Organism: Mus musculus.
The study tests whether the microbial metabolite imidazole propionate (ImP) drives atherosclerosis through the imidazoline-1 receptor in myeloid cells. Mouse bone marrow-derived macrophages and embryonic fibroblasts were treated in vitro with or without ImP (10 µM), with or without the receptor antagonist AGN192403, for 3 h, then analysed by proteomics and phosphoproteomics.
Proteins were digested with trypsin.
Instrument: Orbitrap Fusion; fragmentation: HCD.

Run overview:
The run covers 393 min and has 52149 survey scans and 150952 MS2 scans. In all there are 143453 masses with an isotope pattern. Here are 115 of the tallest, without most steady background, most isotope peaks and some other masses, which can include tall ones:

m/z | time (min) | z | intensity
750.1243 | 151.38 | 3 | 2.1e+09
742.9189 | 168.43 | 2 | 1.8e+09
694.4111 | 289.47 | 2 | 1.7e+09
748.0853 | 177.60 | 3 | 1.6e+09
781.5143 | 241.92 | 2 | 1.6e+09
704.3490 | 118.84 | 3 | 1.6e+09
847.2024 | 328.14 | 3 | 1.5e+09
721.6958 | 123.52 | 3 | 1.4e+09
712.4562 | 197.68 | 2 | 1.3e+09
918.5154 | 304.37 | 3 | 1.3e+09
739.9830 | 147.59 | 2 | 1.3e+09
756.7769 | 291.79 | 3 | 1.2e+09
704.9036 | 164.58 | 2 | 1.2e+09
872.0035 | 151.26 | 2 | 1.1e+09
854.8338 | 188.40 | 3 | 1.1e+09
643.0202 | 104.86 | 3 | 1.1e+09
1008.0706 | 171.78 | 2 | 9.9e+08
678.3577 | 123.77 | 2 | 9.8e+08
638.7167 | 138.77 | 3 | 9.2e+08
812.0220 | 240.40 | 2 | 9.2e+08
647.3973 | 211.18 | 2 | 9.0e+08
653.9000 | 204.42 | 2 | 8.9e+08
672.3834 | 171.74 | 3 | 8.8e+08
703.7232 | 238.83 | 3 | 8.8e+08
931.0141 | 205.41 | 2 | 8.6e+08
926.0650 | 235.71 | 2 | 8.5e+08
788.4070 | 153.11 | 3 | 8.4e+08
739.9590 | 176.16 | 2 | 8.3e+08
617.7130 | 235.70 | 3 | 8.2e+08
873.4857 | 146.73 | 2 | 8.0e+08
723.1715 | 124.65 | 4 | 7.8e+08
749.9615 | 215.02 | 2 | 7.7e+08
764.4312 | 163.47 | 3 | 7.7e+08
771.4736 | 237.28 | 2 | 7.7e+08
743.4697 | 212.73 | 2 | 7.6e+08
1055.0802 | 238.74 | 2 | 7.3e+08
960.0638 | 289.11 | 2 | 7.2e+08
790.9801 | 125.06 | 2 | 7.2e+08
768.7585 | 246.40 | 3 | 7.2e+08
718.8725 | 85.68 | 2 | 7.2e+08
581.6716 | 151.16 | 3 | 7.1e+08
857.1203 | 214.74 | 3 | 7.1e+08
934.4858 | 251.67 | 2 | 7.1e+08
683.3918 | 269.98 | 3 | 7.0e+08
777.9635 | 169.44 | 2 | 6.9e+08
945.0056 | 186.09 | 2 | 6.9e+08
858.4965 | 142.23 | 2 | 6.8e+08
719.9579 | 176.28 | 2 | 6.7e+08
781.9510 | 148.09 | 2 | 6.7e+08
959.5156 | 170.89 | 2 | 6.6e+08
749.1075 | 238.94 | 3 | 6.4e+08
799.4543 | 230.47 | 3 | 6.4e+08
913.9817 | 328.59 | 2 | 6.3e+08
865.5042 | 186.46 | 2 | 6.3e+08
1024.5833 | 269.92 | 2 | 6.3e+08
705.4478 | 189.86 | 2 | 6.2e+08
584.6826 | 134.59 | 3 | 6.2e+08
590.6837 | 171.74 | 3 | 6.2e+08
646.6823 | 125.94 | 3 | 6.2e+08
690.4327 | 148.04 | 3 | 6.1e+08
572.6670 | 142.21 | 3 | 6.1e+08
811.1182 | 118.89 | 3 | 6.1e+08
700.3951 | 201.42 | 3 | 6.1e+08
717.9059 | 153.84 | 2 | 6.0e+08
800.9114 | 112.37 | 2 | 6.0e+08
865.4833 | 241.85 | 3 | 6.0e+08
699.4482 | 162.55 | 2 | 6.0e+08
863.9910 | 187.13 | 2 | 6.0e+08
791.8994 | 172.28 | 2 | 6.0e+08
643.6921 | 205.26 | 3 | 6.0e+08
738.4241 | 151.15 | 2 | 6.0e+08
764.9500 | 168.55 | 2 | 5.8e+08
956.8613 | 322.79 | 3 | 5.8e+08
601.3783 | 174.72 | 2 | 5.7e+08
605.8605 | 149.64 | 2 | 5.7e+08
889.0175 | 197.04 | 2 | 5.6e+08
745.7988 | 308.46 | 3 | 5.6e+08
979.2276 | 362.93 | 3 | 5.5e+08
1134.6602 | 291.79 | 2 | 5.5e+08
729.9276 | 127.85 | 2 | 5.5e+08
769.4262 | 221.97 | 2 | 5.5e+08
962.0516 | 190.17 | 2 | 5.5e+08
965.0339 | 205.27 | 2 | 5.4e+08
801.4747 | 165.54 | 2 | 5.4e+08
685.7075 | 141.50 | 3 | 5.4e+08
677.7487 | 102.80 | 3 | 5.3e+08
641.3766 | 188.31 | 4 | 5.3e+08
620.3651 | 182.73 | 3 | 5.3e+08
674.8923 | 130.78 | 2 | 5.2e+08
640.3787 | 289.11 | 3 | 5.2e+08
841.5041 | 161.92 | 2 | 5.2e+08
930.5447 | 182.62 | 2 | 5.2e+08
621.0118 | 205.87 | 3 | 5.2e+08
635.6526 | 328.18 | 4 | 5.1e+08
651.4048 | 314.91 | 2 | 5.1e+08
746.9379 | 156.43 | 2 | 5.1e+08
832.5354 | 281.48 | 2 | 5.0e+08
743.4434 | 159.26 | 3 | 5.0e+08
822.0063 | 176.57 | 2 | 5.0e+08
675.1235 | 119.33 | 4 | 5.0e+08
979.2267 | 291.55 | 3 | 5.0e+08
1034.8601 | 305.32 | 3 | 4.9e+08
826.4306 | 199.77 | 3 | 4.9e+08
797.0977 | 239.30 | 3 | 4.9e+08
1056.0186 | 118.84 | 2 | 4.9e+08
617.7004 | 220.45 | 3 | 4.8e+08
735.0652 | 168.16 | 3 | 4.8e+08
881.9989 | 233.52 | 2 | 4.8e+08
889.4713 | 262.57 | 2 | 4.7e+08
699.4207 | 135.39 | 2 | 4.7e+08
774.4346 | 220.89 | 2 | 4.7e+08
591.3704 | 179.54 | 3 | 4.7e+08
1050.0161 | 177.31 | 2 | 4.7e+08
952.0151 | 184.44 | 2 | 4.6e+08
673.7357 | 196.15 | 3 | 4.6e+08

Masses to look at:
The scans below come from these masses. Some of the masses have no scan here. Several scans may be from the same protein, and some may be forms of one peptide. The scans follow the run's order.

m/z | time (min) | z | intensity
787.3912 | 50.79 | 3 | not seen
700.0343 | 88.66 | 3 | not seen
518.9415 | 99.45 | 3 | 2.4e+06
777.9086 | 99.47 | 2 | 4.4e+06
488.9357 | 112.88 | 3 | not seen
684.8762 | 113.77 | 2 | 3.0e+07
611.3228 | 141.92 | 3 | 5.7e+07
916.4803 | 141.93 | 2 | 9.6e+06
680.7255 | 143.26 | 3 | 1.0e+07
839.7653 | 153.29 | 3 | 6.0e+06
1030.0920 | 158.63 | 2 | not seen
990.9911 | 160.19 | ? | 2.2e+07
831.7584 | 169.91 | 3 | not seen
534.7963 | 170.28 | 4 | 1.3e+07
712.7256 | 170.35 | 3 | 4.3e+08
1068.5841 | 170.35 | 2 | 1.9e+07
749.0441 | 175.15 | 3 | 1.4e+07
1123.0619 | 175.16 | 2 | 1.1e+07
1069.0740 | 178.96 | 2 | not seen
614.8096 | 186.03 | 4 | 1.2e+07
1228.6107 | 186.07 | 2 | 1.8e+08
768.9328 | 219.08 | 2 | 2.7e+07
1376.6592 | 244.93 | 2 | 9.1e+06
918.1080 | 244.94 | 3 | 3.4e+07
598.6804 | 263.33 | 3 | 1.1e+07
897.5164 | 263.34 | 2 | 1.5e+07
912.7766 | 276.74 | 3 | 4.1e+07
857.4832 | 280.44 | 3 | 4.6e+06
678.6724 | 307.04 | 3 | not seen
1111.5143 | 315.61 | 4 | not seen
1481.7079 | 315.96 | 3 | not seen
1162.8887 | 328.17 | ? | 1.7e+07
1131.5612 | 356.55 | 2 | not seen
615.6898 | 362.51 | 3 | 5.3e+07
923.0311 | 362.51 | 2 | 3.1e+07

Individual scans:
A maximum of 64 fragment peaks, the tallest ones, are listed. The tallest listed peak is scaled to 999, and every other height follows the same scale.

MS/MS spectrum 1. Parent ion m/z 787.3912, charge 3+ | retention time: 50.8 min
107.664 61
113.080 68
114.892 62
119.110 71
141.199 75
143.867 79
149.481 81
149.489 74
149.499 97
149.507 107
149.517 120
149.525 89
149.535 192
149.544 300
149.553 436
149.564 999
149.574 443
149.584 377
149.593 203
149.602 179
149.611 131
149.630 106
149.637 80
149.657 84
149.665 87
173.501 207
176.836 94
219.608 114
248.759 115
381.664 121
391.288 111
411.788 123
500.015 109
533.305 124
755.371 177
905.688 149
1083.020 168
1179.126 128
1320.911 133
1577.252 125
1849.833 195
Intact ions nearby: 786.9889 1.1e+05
Likeliest peptide: no reliable match

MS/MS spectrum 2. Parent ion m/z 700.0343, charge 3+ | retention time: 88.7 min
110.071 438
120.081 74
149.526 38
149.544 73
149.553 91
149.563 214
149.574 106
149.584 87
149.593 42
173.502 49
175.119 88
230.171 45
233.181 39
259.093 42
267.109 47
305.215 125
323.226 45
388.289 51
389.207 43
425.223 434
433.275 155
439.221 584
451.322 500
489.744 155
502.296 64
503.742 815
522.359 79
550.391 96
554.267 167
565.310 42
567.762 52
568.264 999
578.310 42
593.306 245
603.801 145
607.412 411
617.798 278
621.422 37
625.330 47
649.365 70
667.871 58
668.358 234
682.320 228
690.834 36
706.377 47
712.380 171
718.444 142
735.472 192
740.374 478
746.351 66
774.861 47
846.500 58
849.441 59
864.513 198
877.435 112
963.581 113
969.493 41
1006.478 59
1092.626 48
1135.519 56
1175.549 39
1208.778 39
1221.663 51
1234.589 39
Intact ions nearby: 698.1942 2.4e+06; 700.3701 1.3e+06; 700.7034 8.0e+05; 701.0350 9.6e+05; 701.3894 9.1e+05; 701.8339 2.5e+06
Likeliest peptide: (tmtpro)-QC(cam)FHEEVEQGVK(tmtpro) [very strong, 99%]
Protein: Transmembrane emp24 domain-containing protein 3 (Tmed3, Q78IS1)
Annotated peaks: imm H at 110.071; imm F at 120.081; internal-EE at 259.093; internal-HE at 267.109; whole tag at 305.215; b(1) at 433.275; b(4)++ at 439.221; y(1) at 451.322; b(5)++ at 503.742; y(2) at 550.391; a(2) at 565.310; b(6)++ at 568.264; b(2) at 593.306; y(3) at 607.412; b(7)++ at 617.798; b(8)++ at 682.320; a(3) at 712.380; y(4)-NH3 at 718.444; y(4) at 735.472; b(3) at 740.374; b(9)++ at 746.351; b(10)++ at 774.861; y(5)-H2O at 846.500; a(4) at 849.441; y(5) at 864.513; b(4) at 877.435; y(6) at 963.581; b(5) at 1006.478; y(7) at 1092.626; b(6) at 1135.519; y(8) at 1221.663; b(7) at 1234.589

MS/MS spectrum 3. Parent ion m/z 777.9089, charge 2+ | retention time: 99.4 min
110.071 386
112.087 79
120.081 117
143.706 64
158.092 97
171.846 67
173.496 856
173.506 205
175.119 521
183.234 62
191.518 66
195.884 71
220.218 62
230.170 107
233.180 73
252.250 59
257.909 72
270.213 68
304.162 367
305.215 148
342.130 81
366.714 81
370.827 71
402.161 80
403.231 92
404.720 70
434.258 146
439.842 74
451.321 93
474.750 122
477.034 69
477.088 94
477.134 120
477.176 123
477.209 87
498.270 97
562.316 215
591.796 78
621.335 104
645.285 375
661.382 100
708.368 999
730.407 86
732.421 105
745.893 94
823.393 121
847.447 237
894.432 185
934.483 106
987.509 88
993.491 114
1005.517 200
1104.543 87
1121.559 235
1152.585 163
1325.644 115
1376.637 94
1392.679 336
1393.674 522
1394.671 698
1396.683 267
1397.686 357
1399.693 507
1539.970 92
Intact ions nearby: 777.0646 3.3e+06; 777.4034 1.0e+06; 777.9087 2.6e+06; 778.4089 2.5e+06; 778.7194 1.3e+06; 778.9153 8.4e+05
Likeliest peptide: (tmtpro)-EQVAN(deam)SAFVER [very strong, 99%]
Protein: Heat shock protein HSP 90-beta (Hsp90ab1, P11499)
Annotated peaks: imm R-NH3 at 112.087; imm F at 120.081; y(1)-NH3 at 158.092; y(1) at 175.119; y(2) at 304.162; whole tag at 305.215; y(3) at 403.231; b(1) at 434.258; b(2) at 562.316; y(5) at 621.335; b(3) at 661.382; y(6) at 708.368; b(4) at 732.421; y(7) at 823.393; b(5) at 847.447; y(8) at 894.432; b(6) at 934.483; b(7)-H2O at 987.509; y(9) at 993.491; b(7) at 1005.517; y(10) at 1121.559; b(8) at 1152.585

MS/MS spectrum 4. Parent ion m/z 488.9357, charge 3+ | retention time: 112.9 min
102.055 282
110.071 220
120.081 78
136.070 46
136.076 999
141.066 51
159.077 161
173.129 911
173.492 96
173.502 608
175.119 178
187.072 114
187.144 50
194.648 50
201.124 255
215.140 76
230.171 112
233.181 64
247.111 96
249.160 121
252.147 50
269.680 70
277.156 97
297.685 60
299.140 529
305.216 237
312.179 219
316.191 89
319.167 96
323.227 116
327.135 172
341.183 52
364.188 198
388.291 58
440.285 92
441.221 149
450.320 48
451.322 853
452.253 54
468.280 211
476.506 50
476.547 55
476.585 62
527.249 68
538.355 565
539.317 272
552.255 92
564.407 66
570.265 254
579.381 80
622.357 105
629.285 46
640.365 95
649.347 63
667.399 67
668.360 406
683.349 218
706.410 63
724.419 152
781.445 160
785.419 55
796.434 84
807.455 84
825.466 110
Likeliest peptide: SIYYITGESK(tmtpro) [very strong, 99%]
Protein: Heat shock protein HSP 90-beta (Hsp90ab1, P11499)
Annotated peaks: imm E at 102.055; imm Y at 136.076; a(2) at 173.129; b(2) at 201.124; y(2)++ at 269.680; whole tag at 305.216; b(3) at 364.188; y(1) at 451.322; b(4) at 527.249; y(2) at 538.355; y(3) at 667.399; y(4)-H2O at 706.410; y(4) at 724.419; y(5)-H2O at 807.455; y(5) at 825.466
Probable co-eluting peptide: (tmtpro)-YAELLEEHR (3+, m/z 488.60): y(1) at 175.119; y(2) at 312.179; y(3) at 441.221; b(2) at 539.317; y(4) at 570.265; b(3) at 668.360; y(5) at 683.349; b(4) at 781.445; y(6) at 796.434

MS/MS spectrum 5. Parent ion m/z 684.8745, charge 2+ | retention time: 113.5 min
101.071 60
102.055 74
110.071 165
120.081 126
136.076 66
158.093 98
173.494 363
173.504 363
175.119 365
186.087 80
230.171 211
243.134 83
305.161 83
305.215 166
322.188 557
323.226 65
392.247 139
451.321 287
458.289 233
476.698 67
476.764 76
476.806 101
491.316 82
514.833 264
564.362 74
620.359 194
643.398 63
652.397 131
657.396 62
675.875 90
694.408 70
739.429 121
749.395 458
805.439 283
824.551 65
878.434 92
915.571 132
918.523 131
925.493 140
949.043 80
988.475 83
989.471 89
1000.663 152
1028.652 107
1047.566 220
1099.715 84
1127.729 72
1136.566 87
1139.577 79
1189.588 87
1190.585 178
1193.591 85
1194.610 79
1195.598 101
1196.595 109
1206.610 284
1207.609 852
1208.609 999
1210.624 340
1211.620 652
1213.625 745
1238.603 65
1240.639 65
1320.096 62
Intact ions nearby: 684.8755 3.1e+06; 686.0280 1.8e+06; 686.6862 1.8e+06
Likeliest peptide: (tmtpro)-SVEGQLEFR [very strong, 99%]
Protein: Heat shock protein HSP 90-beta (Hsp90ab1, P11499) (or a close relative)
Annotated peaks: imm Q at 101.071; imm E at 102.055; imm F at 120.081; y(1)-NH3 at 158.093; y(1) at 175.119; y(2)-NH3 at 305.161; whole tag at 305.215; y(2) at 322.188; b(1) at 392.247; b(2) at 491.316; b(3) at 620.359; parent-H2O++ at 675.875; y(6) at 749.395; b(5) at 805.439; y(7) at 878.434; b(6) at 918.523; b(7) at 1047.566

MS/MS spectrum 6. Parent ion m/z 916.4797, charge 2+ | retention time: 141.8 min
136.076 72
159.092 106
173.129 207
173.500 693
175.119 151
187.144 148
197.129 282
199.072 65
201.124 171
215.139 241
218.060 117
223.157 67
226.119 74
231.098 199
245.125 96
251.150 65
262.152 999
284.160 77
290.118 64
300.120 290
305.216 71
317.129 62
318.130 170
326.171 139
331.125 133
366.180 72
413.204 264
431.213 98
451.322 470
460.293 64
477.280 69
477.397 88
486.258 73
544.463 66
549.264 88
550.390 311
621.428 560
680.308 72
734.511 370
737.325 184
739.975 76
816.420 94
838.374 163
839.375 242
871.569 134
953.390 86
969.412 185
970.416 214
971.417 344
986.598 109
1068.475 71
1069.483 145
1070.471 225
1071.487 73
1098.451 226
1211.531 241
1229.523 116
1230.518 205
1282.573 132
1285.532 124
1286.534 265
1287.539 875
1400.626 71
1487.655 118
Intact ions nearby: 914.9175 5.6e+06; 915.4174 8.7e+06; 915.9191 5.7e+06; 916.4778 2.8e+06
Likeliest peptide: SLTNDWEDHLAVK(tmtpro) [very strong, 99%]
Protein: Heat shock protein HSP 90-beta (Hsp90ab1, P11499)
Annotated peaks: imm W at 159.092; a(2) at 173.129; b(2) at 201.124; b(3)-H2O at 284.160; whole tag at 305.216; internal-TND at 331.125; internal-DHL at 366.180; y(1) at 451.322; y(2) at 550.390; y(3) at 621.428; y(4) at 734.511; y(11)++ at 816.420; y(5) at 871.569; y(6) at 986.598; b(9) at 1098.451; b(10) at 1211.531; b(11) at 1282.573

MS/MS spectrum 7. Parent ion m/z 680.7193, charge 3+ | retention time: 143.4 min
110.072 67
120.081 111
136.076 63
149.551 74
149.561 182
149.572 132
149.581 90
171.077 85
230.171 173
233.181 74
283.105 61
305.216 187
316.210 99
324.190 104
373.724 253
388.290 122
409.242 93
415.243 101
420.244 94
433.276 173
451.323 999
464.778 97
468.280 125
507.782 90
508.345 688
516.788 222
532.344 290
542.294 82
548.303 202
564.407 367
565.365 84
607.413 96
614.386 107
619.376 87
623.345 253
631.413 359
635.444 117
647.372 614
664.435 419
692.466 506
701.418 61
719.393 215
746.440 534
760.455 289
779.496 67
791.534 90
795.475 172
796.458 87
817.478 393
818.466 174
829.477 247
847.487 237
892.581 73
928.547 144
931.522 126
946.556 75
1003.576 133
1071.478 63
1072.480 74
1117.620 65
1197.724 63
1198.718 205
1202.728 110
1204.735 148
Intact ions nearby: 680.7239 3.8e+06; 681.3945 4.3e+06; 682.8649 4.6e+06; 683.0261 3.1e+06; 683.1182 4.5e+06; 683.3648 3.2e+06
Likeliest peptide: (tmtpro)-QVVESVGNQMGVGK(tmtpro) [very strong, 99%]
Protein: Serine/threonine-protein kinase RIO2 (Riok2, Q9CQS5)
Annotated peaks: whole tag at 305.216; b(1) at 433.276; y(1) at 451.323; y(2) at 508.345; b(2) at 532.344; y(3) at 607.413; b(3)-NH3 at 614.386; b(3) at 631.413; y(4) at 664.435; b(4) at 760.455; y(5) at 795.475; b(5)-H2O at 829.477; b(5) at 847.487; b(6)-H2O at 928.547; b(6) at 946.556; b(7) at 1003.576; b(8) at 1117.620

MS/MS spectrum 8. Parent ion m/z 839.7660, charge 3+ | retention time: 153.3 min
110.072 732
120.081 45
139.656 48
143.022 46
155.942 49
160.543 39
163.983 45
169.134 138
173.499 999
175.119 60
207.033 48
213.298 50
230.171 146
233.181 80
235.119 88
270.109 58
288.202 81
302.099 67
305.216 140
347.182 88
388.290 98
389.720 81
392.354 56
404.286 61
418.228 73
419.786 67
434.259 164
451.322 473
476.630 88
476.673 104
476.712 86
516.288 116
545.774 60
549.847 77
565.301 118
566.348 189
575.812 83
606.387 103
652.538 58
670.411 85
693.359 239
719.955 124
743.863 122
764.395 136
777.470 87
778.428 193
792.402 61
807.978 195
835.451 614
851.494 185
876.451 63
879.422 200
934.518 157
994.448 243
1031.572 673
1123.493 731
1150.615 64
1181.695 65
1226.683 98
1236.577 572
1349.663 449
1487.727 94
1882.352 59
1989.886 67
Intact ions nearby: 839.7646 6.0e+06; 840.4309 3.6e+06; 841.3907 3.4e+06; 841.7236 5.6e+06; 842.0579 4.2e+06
Likeliest peptide: (tmtpro)-EMQADDELLHPVGPDDK(tmtpro) [very strong, 99%]
Protein: Serine/threonine-protein kinase RIO2 (Riok2, Q9CQS5)
Annotated peaks: imm H at 110.072; internal-HP at 235.119; internal-GPD at 270.109; internal-ADD at 302.099; whole tag at 305.216; y(4)++ at 389.720; y(5)++ at 418.228; b(1) at 434.259; y(1) at 451.322; y(7)++ at 516.288; b(2) at 565.301; y(2) at 566.348; y(8)-H2O++ at 575.812; b(3) at 693.359; b(10)++ at 743.863; b(4) at 764.395; y(4) at 778.428; y(5) at 835.451; b(5) at 879.422; y(6) at 934.518; b(6) at 994.448; y(7) at 1031.572; b(7) at 1123.493; y(8)-H2O at 1150.615; b(8) at 1236.577; b(9) at 1349.663

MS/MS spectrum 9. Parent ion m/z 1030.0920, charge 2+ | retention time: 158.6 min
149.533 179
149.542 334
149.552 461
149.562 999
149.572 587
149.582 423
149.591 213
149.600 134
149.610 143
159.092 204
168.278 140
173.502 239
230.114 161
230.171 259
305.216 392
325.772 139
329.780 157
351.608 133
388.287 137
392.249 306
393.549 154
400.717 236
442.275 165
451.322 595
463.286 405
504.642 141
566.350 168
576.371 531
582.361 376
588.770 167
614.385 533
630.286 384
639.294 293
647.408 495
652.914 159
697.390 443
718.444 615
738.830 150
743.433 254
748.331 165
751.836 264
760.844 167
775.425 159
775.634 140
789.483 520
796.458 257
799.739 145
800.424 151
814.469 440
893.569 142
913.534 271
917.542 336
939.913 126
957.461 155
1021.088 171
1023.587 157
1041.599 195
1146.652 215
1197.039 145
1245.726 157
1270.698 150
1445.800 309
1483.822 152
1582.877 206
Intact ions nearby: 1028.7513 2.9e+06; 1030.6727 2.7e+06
Likeliest peptide: (tmtpro)-SALAAAQTQVAEYK(tmtpro) [very strong, 99%]
Protein: Golgi integral membrane protein 4 (Golim4, D3YVW2)
Annotated peaks: internal-QT at 230.114; whole tag at 305.216; b(1) at 392.249; y(1) at 451.322; b(2) at 463.286; b(3) at 576.371; y(2) at 614.385; b(4) at 647.408; b(5) at 718.444; y(3) at 743.433; b(6) at 789.483; y(4)-H2O at 796.458; y(4) at 814.469; y(5) at 913.534; b(7) at 917.542; parent-H2O++ at 1021.088; y(6)-H2O at 1023.587; y(6) at 1041.599; b(9) at 1146.652; b(10) at 1245.726; y(8) at 1270.698; b(12) at 1445.800; y(11) at 1483.822

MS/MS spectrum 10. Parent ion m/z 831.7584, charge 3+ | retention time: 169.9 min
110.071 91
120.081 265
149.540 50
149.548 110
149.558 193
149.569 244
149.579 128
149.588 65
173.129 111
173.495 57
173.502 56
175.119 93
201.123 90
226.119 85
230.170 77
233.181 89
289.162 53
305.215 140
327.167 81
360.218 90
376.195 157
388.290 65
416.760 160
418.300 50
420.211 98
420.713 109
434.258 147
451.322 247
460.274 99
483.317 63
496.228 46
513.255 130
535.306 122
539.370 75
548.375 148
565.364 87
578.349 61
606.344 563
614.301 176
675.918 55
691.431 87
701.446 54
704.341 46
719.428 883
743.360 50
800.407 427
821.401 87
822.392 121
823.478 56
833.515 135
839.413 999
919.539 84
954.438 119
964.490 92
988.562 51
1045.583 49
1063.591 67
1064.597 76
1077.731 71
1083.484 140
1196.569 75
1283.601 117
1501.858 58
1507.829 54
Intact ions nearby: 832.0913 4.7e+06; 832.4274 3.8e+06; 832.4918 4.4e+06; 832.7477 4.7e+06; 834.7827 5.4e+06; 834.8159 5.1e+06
Likeliest peptide: (tmtpro)-ETALLSSGFSLEDPQTHSNR [very strong, 99%]
Protein: Heat shock protein HSP 90-beta (Hsp90ab1, P11499)
Annotated peaks: imm H at 110.071; imm F at 120.081; internal-LS-CO at 173.129; y(1) at 175.119; internal-LS at 201.123; internal-PQ at 226.119; y(2) at 289.162; whole tag at 305.215; internal-PQT at 327.167; y(3) at 376.195; y(7)++ at 420.211; b(1) at 434.258; y(4)-NH3 at 496.228; y(4) at 513.255; b(2) at 535.306; a(3) at 578.349; b(3) at 606.344; y(5) at 614.301; a(4) at 691.431; b(4) at 719.428; y(7)-H2O at 821.401; y(7)-NH3 at 822.392; y(7) at 839.413; b(6) at 919.539; y(8) at 954.438; b(7)-H2O at 988.562; b(8)-H2O at 1045.583; b(8) at 1063.591; b(8) M+1 at 1064.597; y(9) at 1083.484; y(10) at 1196.569; y(11) at 1283.601

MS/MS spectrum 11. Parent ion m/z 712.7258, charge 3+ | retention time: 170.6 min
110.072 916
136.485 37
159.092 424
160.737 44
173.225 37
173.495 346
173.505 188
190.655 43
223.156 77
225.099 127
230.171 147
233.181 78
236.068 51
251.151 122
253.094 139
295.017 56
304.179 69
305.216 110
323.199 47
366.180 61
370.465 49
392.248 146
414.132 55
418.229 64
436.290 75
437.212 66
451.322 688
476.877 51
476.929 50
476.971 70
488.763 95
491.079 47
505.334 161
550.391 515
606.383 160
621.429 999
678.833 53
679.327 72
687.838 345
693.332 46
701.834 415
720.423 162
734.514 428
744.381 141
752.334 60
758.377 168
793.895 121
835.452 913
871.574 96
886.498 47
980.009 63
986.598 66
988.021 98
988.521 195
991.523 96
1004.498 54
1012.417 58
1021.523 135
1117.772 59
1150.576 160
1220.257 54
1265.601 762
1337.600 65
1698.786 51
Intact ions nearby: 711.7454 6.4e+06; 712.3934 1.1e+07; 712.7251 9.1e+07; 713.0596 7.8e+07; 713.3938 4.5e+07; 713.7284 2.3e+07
Relative to scan 6, the neutral mass is about 304.21 Da heavier. Shared peaks include that scan's y(1), y(2), y(3), y(4), y(5) and y(6). Moved by the same mass: that scan's b(2) to 505.334.
Likeliest peptide: (tmtpro)-SLTNDWEDHLAVK(tmtpro) [very strong, 99%]
Protein: Heat shock protein HSP 90-beta (Hsp90ab1, P11499)
Annotated peaks: imm H at 110.072; imm W at 159.092; internal-HL-CO at 223.156; internal-DH-CO at 225.099; internal-HL at 251.151; internal-DH at 253.094; whole tag at 305.216; internal-DHL at 366.180; b(1) at 392.248; y(5)++ at 436.290; y(1) at 451.322; b(2) at 505.334; y(2) at 550.391; b(3) at 606.383; y(3) at 621.429; b(9)++ at 701.834; b(4) at 720.423; y(4) at 734.514; b(10)++ at 758.377; b(11)++ at 793.895; b(5) at 835.452; y(5) at 871.574; y(6) at 986.598; b(6)-NH3 at 1004.498; b(6) at 1021.523; b(7) at 1150.576; b(8) at 1265.601

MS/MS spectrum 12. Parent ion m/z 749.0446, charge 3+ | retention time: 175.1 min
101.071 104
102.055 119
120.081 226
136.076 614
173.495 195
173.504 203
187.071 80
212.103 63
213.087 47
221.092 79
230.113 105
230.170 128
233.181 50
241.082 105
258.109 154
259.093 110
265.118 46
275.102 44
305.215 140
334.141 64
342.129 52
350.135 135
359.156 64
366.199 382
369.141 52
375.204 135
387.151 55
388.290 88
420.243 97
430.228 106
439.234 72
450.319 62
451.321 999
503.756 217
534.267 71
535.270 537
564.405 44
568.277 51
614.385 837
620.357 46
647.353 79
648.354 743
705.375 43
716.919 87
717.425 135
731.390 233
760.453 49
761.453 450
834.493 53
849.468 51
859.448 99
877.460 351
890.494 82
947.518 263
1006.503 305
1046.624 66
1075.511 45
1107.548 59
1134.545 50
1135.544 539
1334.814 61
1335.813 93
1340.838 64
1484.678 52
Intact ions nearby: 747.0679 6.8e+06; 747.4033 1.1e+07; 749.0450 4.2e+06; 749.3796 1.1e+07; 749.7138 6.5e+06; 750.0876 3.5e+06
Likeliest peptide: (tmtpro)-DDITQEEYGEFYK(tmtpro) [very strong, 99%]
Protein: Heat shock protein HSP 90-beta (Hsp90ab1, P11499)
Annotated peaks: imm Q at 101.071; imm E at 102.055; imm F at 120.081; imm Y at 136.076; internal-GE at 187.071; internal-TQ-H2O at 212.103; internal-YG at 221.092; internal-TQ at 230.113; internal-EE-H2O at 241.082; internal-QE at 258.109; internal-EE at 259.093; whole tag at 305.215; internal-GEF at 334.141; internal-EYG at 350.135; internal-TQE at 359.156; internal-QEE-H2O at 369.141; internal-QEE at 387.151; b(1) at 420.243; y(1) at 451.321; b(2) at 535.270; y(2) at 614.385; a(3) at 620.357; b(3) at 648.354; b(4)-H2O at 731.390; y(3) at 761.453; a(5) at 849.468; b(5)-H2O at 859.448; b(5) at 877.460; y(4) at 890.494; y(5) at 947.518; b(6) at 1006.503; a(7) at 1107.548; b(7) at 1135.544; b(10) at 1484.678

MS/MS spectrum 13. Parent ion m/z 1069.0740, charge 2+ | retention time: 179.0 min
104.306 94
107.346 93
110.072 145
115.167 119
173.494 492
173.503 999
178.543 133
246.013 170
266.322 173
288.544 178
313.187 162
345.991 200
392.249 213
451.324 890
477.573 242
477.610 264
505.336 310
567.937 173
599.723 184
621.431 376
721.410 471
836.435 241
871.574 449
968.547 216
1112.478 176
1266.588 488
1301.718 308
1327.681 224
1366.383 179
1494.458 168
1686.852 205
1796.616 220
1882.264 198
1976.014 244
Against scan 11, the neutral mass is about 0.98 Da heavier. The peaks in common include that scan's b(1), b(2), y(1), y(3) and y(5). Shifted by that mass: that scan's b(4) to 721.410, b(5) to 836.435, b(8) to 1266.588.
Likeliest peptide: (tmtpro)-SLTN(deam)DWEDHLAVK(tmtpro) [very strong, 98%]
Protein: Heat shock protein HSP 90-beta (Hsp90ab1, P11499)
Annotated peaks: imm H at 110.072; b(1) at 392.249; y(1) at 451.324; b(2) at 505.336; y(3) at 621.431; b(4) at 721.410; b(5) at 836.435; y(5) at 871.574; b(8) at 1266.588; y(8) at 1301.718; b(12) at 1686.852

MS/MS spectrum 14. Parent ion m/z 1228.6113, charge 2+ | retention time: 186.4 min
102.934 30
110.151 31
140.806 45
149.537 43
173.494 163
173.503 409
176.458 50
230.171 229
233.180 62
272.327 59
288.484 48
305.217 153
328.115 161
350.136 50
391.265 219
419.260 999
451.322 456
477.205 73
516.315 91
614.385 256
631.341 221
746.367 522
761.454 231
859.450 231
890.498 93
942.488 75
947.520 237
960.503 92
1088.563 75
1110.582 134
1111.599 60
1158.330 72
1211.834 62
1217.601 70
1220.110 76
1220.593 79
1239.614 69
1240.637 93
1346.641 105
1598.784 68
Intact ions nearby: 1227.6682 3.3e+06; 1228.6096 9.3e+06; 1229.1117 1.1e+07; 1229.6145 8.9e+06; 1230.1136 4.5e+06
Compared with scan 12, this peptide measures about 211.10 Da heavier. Recurring here: that scan's y(1), y(2), y(3), y(4) and y(5). Moved by the same mass: scan 12's b(1) to 631.341 (b(3) here), b(2) to 746.367 (b(4) here), b(3) to 859.450 (b(5) here), b(5) to 1088.563 (b(7) here), b(6) to 1217.601 (b(8) here).
Likeliest peptide: (tmtpro)-NPDDITQEEYGEFYK(tmtpro) [very strong, 99%]
Protein: Heat shock protein HSP 90-beta (Hsp90ab1, P11499)
Annotated peaks: whole tag at 305.217; internal-PDD at 328.115; internal-EYG at 350.136; a(1) at 391.265; b(1) at 419.260; y(1) at 451.322; b(2) at 516.315; y(2) at 614.385; b(3) at 631.341; b(4) at 746.367; y(3) at 761.454; b(5) at 859.450; y(4) at 890.498; b(6)-H2O at 942.488; y(5) at 947.520; b(6) at 960.503; b(7) at 1088.563; y(6) at 1110.582; b(8) at 1217.601; parent-NH3++ at 1220.110; b(9) at 1346.641

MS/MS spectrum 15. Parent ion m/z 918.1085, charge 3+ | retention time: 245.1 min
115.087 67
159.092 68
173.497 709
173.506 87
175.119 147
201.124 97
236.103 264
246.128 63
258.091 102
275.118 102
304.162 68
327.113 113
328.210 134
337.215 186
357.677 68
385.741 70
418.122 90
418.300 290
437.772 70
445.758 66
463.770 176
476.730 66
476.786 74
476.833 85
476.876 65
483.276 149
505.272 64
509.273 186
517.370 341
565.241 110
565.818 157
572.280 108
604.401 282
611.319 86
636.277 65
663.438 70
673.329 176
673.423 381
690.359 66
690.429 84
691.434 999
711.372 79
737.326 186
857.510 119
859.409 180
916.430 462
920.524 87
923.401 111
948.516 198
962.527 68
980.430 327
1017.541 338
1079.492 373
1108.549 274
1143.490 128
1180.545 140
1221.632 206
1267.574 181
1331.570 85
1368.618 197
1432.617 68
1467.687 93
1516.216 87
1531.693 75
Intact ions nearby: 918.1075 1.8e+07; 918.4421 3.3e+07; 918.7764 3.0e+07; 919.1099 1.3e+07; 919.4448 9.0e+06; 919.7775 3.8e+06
Likeliest peptide: (tmtpro)-LVSSPC(cam)C(cam)IVTSTYGWTANM(ox)ER [very strong, 99%]
Protein: Heat shock protein HSP 90-beta (Hsp90ab1, P11499)
Annotated peaks: imm W at 159.092; y(1) at 175.119; internal-VT at 201.124; internal-PC(cam) at 258.091; y(2) at 304.162; internal-PC(cam)C(cam) at 418.122; b(1) at 418.300; b(2) at 517.370; y(4) at 565.241; y(5)-CH4SO at 572.280; b(3) at 604.401; y(5) at 636.277; a(4) at 663.438; y(6)-CH4SO at 673.329; b(4)-H2O at 673.423; b(4) at 691.434; y(6) at 737.326; y(7)-CH4SO at 859.409; y(8)-CH4SO at 916.430; a(6) at 920.524; y(7) at 923.401; b(6) at 948.516; y(8) at 980.430; y(9)-CH4SO at 1079.492; b(7) at 1108.549; y(9) at 1143.490; y(10)-CH4SO at 1180.545; b(8) at 1221.632; y(11)-CH4SO at 1267.574; y(11) at 1331.570; y(12)-CH4SO at 1368.618; y(12) at 1432.617; y(13)-CH4SO at 1467.687; y(13) at 1531.693

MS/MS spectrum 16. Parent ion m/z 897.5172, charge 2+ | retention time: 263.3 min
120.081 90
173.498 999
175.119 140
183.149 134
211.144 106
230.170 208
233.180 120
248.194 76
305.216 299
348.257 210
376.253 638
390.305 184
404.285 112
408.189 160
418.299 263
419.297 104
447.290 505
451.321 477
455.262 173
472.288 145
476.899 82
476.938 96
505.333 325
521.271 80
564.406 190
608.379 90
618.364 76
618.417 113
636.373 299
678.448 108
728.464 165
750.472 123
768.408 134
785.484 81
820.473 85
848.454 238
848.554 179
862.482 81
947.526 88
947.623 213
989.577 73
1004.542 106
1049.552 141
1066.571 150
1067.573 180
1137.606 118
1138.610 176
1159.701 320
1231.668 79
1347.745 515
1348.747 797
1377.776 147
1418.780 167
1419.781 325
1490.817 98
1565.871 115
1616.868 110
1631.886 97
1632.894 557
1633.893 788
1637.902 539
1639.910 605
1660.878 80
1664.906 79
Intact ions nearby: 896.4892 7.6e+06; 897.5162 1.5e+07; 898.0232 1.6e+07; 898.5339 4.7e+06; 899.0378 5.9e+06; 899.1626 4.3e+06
Likeliest peptide: (tmtpro)-AAPLAGFGYGLPISR [very strong, 99%]
Protein: [Pyruvate dehydrogenase (acetyl-transferring)] kinase isozyme 3, mitochondrial (Pdk3, Q922H2)
Annotated peaks: imm F at 120.081; y(1) at 175.119; whole tag at 305.216; a(1) at 348.257; b(1) at 376.253; a(2) at 419.297; b(2) at 447.290; y(4)-NH3 at 455.262; y(4) at 472.288; b(5) at 728.464; b(6) at 785.484; y(8) at 862.482; b(8) at 989.577; y(10)-NH3 at 1049.552; y(10) at 1066.571; y(10) M+1 at 1067.573; y(11) at 1137.606; y(13) at 1347.745; y(13) M+1 at 1348.747; y(14) at 1418.780

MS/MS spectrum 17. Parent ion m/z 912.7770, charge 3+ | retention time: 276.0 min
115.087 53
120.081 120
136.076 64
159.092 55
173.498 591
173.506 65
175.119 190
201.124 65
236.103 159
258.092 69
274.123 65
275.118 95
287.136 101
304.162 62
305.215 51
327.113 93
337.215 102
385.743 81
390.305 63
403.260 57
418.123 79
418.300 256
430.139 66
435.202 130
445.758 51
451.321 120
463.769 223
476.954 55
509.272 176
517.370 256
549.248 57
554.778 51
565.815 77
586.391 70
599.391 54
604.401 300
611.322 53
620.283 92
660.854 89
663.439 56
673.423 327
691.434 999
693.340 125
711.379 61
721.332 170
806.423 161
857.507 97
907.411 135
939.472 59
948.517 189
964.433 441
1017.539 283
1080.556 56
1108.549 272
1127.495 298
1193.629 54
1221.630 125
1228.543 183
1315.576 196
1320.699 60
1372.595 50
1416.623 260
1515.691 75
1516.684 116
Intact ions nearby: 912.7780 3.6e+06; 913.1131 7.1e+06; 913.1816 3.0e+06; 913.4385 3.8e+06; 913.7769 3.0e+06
Against scan 15, this peptide measures about 15.99 Da lighter. Recurring here: scan 15's b(2), b(3), b(4), b(6), b(7), b(8), y(1) and y(2). Shifted by that mass: scan 15's y(4) to 549.248, y(5) to 620.283, y(6) to 721.332, y(7) to 907.411, y(8) to 964.433.
Likeliest peptide: (tmtpro)-LVSSPC(cam)C(cam)IVTSTYGWTANMER [very strong, 99%]
Protein: Heat shock protein HSP 90-beta (Hsp90ab1, P11499)
Annotated peaks: imm Y at 136.076; imm W at 159.092; y(1) at 175.119; internal-VT at 201.124; internal-PC(cam) at 258.092; internal-C(cam)I at 274.123; y(2)-NH3 at 287.136; y(2) at 304.162; whole tag at 305.215; a(1) at 390.305; internal-PC(cam)C(cam) at 418.123; b(1) at 418.300; y(3) at 435.202; b(2) at 517.370; y(4) at 549.248; b(3)-H2O at 586.391; b(3) at 604.401; y(5) at 620.283; a(4) at 663.439; b(4)-H2O at 673.423; b(4) at 691.434; y(6) at 721.332; y(7) at 907.411; b(6) at 948.517; y(8) at 964.433; a(7) at 1080.556; b(7) at 1108.549; y(9) at 1127.495; a(8) at 1193.629; b(8) at 1221.630; y(10) at 1228.543; y(11) at 1315.576; b(9) at 1320.699; y(12) at 1416.623; y(13) at 1515.691; y(13) M+1 at 1516.684

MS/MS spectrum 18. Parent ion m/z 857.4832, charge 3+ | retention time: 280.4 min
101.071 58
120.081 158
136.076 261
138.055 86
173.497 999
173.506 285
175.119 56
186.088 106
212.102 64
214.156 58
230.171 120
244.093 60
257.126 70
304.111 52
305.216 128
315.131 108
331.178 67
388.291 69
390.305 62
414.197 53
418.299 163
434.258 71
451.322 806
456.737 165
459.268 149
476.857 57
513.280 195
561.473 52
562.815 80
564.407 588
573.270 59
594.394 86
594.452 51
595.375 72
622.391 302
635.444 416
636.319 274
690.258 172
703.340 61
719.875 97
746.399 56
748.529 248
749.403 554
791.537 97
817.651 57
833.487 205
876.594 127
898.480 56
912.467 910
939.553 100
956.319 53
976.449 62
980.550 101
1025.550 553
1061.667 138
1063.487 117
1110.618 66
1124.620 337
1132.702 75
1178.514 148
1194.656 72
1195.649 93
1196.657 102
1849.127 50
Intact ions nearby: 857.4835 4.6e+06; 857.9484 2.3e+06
Likeliest peptide: (tmtpro)-ESDIYIVANEAGQQLALK(tmtpro) [very strong, 99%]
Protein: Serine/threonine-protein kinase RIO2 (Riok2, Q9CQS5)
Annotated peaks: imm Q at 101.071; imm Y at 136.076; internal-AN at 186.088; internal-NE at 244.093; internal-QQ at 257.126; whole tag at 305.216; internal-ANE at 315.131; internal-VANE at 414.197; b(1) at 434.258; y(1) at 451.322; y(2) at 564.407; y(3) at 635.444; b(3) at 636.319; y(4) at 748.529; b(4) at 749.403; y(5) at 876.594; b(5) at 912.467; b(6) at 1025.550; y(7) at 1061.667; b(7) at 1124.620; y(8) at 1132.702; b(8) at 1195.649; b(8) M+1 at 1196.657

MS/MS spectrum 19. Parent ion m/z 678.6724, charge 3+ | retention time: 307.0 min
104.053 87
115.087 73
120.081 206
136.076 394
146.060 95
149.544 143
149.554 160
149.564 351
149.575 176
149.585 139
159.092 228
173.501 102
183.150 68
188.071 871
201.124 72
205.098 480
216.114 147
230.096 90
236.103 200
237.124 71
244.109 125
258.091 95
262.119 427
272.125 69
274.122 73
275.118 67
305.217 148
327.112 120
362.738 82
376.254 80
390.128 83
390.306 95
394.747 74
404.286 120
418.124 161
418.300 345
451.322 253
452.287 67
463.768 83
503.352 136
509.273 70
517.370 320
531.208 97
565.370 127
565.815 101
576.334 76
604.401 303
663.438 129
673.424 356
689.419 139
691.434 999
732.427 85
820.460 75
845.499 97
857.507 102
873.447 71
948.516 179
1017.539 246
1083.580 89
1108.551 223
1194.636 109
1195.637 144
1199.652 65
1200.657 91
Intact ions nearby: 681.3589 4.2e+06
Against scan 17, this peptide measures about 702.31 Da lighter. Recurring here: that scan's b(1), b(2), b(3), b(4), b(6) and b(7). Moved by the same mass: that scan's y(7) to 205.098 (y(1) here), y(8) to 262.119 (y(2) here).
Likeliest peptide: (tmtpro)-LVSSPC(cam)C(cam)IVTSTYGW [very strong, 99%]
Protein: Heat shock protein HSP 90-beta (Hsp90ab1, P11499)
Annotated peaks: imm Y at 136.076; imm W at 159.092; y(1) at 205.098; y(2)-H2O at 244.109; y(2) at 262.119; internal-SSP at 272.125; whole tag at 305.217; a(1) at 390.306; internal-PC(cam)C(cam) at 418.124; b(1) at 418.300; b(2) at 517.370; internal-PC(cam)C(cam)I at 531.208; b(3) at 604.401; a(4) at 663.438; b(4)-H2O at 673.424; b(4) at 691.434; b(6) at 948.516; b(7) at 1108.551

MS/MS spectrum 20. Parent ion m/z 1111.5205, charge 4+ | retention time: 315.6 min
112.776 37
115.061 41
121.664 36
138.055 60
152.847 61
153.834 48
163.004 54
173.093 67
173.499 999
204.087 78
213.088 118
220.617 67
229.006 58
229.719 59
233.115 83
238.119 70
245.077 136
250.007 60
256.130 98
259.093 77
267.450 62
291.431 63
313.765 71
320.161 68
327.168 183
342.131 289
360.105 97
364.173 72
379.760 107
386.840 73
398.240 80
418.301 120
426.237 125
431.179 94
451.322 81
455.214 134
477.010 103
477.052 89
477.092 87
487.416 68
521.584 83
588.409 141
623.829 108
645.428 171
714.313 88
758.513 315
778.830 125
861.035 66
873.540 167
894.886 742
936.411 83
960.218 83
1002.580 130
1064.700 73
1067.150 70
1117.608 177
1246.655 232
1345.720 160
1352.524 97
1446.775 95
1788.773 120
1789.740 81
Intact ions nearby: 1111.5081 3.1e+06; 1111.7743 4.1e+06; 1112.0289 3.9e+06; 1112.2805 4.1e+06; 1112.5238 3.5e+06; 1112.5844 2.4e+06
Likeliest peptide: (tmtpro)-LGLGIDEDEVTAEEPSAAVPDEIPPLEGDEDASRMEEVD [strong, 90%]
Protein: Heat shock protein HSP 90-beta (Hsp90ab1, P11499)
Annotated peaks: y(2) at 233.115; internal-PSA-H2O at 238.119; internal-PSA at 256.130; internal-PSAA at 327.168; internal-PDE at 342.131; internal-DED at 360.105; b(1) at 418.301; internal-PSAAV at 426.237; internal-TAEE at 431.179; internal-PDEI at 455.214; b(3) at 588.409; b(4) at 645.428; b(5) at 758.513; b(6) at 873.540; y(16)++ at 894.886; y(8) at 936.411; b(7) at 1002.580; b(8) at 1117.608; b(9) at 1246.655; b(10) at 1345.720; y(12) at 1352.524; b(11) at 1446.775; y(16) at 1788.773

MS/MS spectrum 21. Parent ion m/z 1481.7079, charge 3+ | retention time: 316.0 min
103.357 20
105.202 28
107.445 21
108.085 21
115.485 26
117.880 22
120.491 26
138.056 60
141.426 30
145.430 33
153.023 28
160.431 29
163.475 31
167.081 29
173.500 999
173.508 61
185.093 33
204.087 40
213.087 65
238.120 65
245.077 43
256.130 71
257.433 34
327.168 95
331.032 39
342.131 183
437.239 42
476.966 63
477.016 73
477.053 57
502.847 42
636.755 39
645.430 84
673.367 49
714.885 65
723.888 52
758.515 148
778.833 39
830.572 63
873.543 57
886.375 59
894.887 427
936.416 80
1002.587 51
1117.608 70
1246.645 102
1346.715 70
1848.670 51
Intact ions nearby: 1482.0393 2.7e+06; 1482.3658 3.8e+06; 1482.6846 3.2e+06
Same neutral mass as scan 20, in a different charge state and at about the same time. Shared peaks include that scan's b(4), b(5), b(6), b(7), b(8), y(8) and y(16)++.
Likeliest peptide: (tmtpro)-LGLGIDEDEVTAEEPSAAVPDEIPPLEGDEDASRMEEVD [weak, 60%] / something unlisted [weak, 40%]
Protein: Heat shock protein HSP 90-beta (Hsp90ab1, P11499), if the peptide is right
Annotated peaks: internal-PSA-H2O at 238.120; internal-PSA at 256.130; internal-PSAA at 327.168; internal-PDE at 342.131; internal-EIPP at 437.239; b(4) at 645.430; b(5) at 758.515; b(6) at 873.543; y(16)-NH3++ at 886.375; y(16)++ at 894.887; y(8) at 936.416; b(7) at 1002.587; b(8) at 1117.608

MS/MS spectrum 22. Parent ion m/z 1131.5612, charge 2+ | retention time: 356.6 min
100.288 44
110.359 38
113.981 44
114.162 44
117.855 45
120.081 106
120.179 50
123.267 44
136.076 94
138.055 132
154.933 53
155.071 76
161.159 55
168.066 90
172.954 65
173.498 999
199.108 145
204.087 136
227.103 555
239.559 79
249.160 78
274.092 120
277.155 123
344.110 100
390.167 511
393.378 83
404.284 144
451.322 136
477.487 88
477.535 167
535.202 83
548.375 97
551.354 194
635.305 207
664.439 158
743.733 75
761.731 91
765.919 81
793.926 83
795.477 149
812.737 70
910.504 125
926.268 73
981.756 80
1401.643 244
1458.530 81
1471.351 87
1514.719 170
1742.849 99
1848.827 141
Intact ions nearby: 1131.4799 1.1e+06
Likeliest peptide: (tmtpro)-VFIMDSC(cam)DELIPEYLN [very strong, 99%]
Protein: Heat shock protein HSP 90-beta (Hsp90ab1, P11499)
Annotated peaks: imm F at 120.081; imm Y at 136.076; internal-PEY at 390.167; b(1) at 404.284; b(2) at 551.354; y(5) at 635.305; b(3) at 664.439; b(4) at 795.477; b(5) at 910.504; b(9) at 1401.643; b(10) at 1514.719

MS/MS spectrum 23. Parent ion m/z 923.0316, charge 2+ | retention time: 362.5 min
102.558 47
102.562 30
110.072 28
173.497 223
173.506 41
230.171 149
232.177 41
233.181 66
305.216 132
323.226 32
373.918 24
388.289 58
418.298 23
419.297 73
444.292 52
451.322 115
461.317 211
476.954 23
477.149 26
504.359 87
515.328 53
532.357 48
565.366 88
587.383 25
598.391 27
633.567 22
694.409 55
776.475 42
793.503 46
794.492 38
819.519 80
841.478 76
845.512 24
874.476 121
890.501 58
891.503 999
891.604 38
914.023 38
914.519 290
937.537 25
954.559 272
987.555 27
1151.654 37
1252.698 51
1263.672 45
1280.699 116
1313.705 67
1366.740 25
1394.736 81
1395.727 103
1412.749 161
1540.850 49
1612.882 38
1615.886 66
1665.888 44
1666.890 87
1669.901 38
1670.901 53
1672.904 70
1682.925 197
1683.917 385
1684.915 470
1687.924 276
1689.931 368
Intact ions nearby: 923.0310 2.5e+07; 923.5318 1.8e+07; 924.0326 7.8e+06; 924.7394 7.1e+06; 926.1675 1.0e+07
Likeliest peptide: (tmtpro)-RAPFDLFENK(tmtpro) [very strong, 99%]
Protein: Heat shock protein HSP 90-beta (Hsp90ab1, P11499)
Annotated peaks: whole tag at 305.216; y(1) at 451.322; b(1) at 461.317; a(2) at 504.359; b(2)-NH3 at 515.328; b(2) at 532.357; y(2) at 565.366; y(3) at 694.409; b(4) at 776.475; y(4) at 841.478; b(5)-NH3 at 874.476; b(5) at 891.503; parent-H2O++ at 914.023; parent-NH3++ at 914.519; y(5)-NH3 at 937.537; y(5) at 954.559; b(6)-NH3 at 987.555; b(7) at 1151.654; a(8) at 1252.698; b(8)-NH3 at 1263.672; b(8) at 1280.699; y(8) at 1313.705; y(9)-H2O at 1366.740; b(9) at 1394.736

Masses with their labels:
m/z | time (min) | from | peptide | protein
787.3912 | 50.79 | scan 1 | unknown | -
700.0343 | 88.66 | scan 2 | (tmtpro)-QC(cam)FHEEVEQGVK(tmtpro) | Tmed3
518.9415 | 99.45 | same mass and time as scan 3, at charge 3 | (tmtpro)-EQVAN(deam)SAFVER | Hsp90ab1
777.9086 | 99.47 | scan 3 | (tmtpro)-EQVAN(deam)SAFVER | Hsp90ab1
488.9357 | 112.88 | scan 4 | SIYYITGESK(tmtpro) | Hsp90ab1
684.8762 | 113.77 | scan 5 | (tmtpro)-SVEGQLEFR | Hsp90ab1 (or a close relative)
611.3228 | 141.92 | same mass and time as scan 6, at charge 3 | SLTNDWEDHLAVK(tmtpro) | Hsp90ab1
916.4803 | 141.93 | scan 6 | SLTNDWEDHLAVK(tmtpro) | Hsp90ab1
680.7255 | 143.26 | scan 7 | (tmtpro)-QVVESVGNQMGVGK(tmtpro) | Riok2
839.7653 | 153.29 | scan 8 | (tmtpro)-EMQADDELLHPVGPDDK(tmtpro) | Riok2
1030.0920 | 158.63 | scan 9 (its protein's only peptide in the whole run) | (tmtpro)-SALAAAQTQVAEYK(tmtpro) | Golim4 (rests on one peptide)
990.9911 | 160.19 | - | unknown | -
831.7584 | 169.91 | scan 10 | (tmtpro)-ETALLSSGFSLEDPQTHSNR | Hsp90ab1
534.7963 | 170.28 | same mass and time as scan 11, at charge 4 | (tmtpro)-SLTNDWEDHLAVK(tmtpro) | Hsp90ab1
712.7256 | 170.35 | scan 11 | (tmtpro)-SLTNDWEDHLAVK(tmtpro) | Hsp90ab1
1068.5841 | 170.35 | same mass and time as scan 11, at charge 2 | (tmtpro)-SLTNDWEDHLAVK(tmtpro) | Hsp90ab1
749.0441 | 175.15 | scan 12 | (tmtpro)-DDITQEEYGEFYK(tmtpro) | Hsp90ab1
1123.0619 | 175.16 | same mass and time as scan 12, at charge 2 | (tmtpro)-DDITQEEYGEFYK(tmtpro) | Hsp90ab1
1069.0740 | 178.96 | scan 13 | (tmtpro)-SLTN(deam)DWEDHLAVK(tmtpro) | Hsp90ab1
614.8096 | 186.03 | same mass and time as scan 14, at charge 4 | (tmtpro)-NPDDITQEEYGEFYK(tmtpro) | Hsp90ab1
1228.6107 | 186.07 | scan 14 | (tmtpro)-NPDDITQEEYGEFYK(tmtpro) | Hsp90ab1
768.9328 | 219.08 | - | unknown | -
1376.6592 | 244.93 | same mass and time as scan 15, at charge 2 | (tmtpro)-LVSSPC(cam)C(cam)IVTSTYGWTANM(ox)ER | Hsp90ab1
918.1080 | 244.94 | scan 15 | (tmtpro)-LVSSPC(cam)C(cam)IVTSTYGWTANM(ox)ER | Hsp90ab1
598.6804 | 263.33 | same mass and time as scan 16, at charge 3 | (tmtpro)-AAPLAGFGYGLPISR | Pdk3
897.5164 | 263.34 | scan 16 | (tmtpro)-AAPLAGFGYGLPISR | Pdk3
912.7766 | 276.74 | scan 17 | (tmtpro)-LVSSPC(cam)C(cam)IVTSTYGWTANMER | Hsp90ab1
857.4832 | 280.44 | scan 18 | (tmtpro)-ESDIYIVANEAGQQLALK(tmtpro) | Riok2
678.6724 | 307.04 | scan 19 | (tmtpro)-LVSSPC(cam)C(cam)IVTSTYGW | Hsp90ab1
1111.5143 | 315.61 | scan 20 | (tmtpro)-LGLGIDEDEVTAEEPSAAVPDEIPPLEGDEDASRMEEVD | Hsp90ab1
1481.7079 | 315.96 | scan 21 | (tmtpro)-LGLGIDEDEVTAEEPSAAVPDEIPPLEGDEDASRMEEVD (uncertain) | Hsp90ab1, if the peptide is right
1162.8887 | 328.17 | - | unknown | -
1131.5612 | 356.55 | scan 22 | (tmtpro)-VFIMDSC(cam)DELIPEYLN | Hsp90ab1
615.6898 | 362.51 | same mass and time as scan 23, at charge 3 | (tmtpro)-RAPFDLFENK(tmtpro) | Hsp90ab1
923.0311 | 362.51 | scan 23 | (tmtpro)-RAPFDLFENK(tmtpro) | Hsp90ab1

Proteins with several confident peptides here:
- Scans 3, 4, 5, 6, 10, 11, 12, 13, 14, 15, 17, 19, 20, 22 and 23: 12 peptides of Heat shock protein HSP 90-beta (Hsp90ab1, P11499). These scans cover residues 292-319, 322-330, 338-347, 360-375, 482-502, 584-604, 660-679 and 686-724 of its 724 residues. 1 of the peptides could also come from a close relative. Scan 21 may belong here too.
- Scans 7, 8 and 18: 3 peptides of Serine/threonine-protein kinase RIO2 (Riok2, Q9CQS5). These scans cover residues 92-123 and 308-324 of its 547 residues.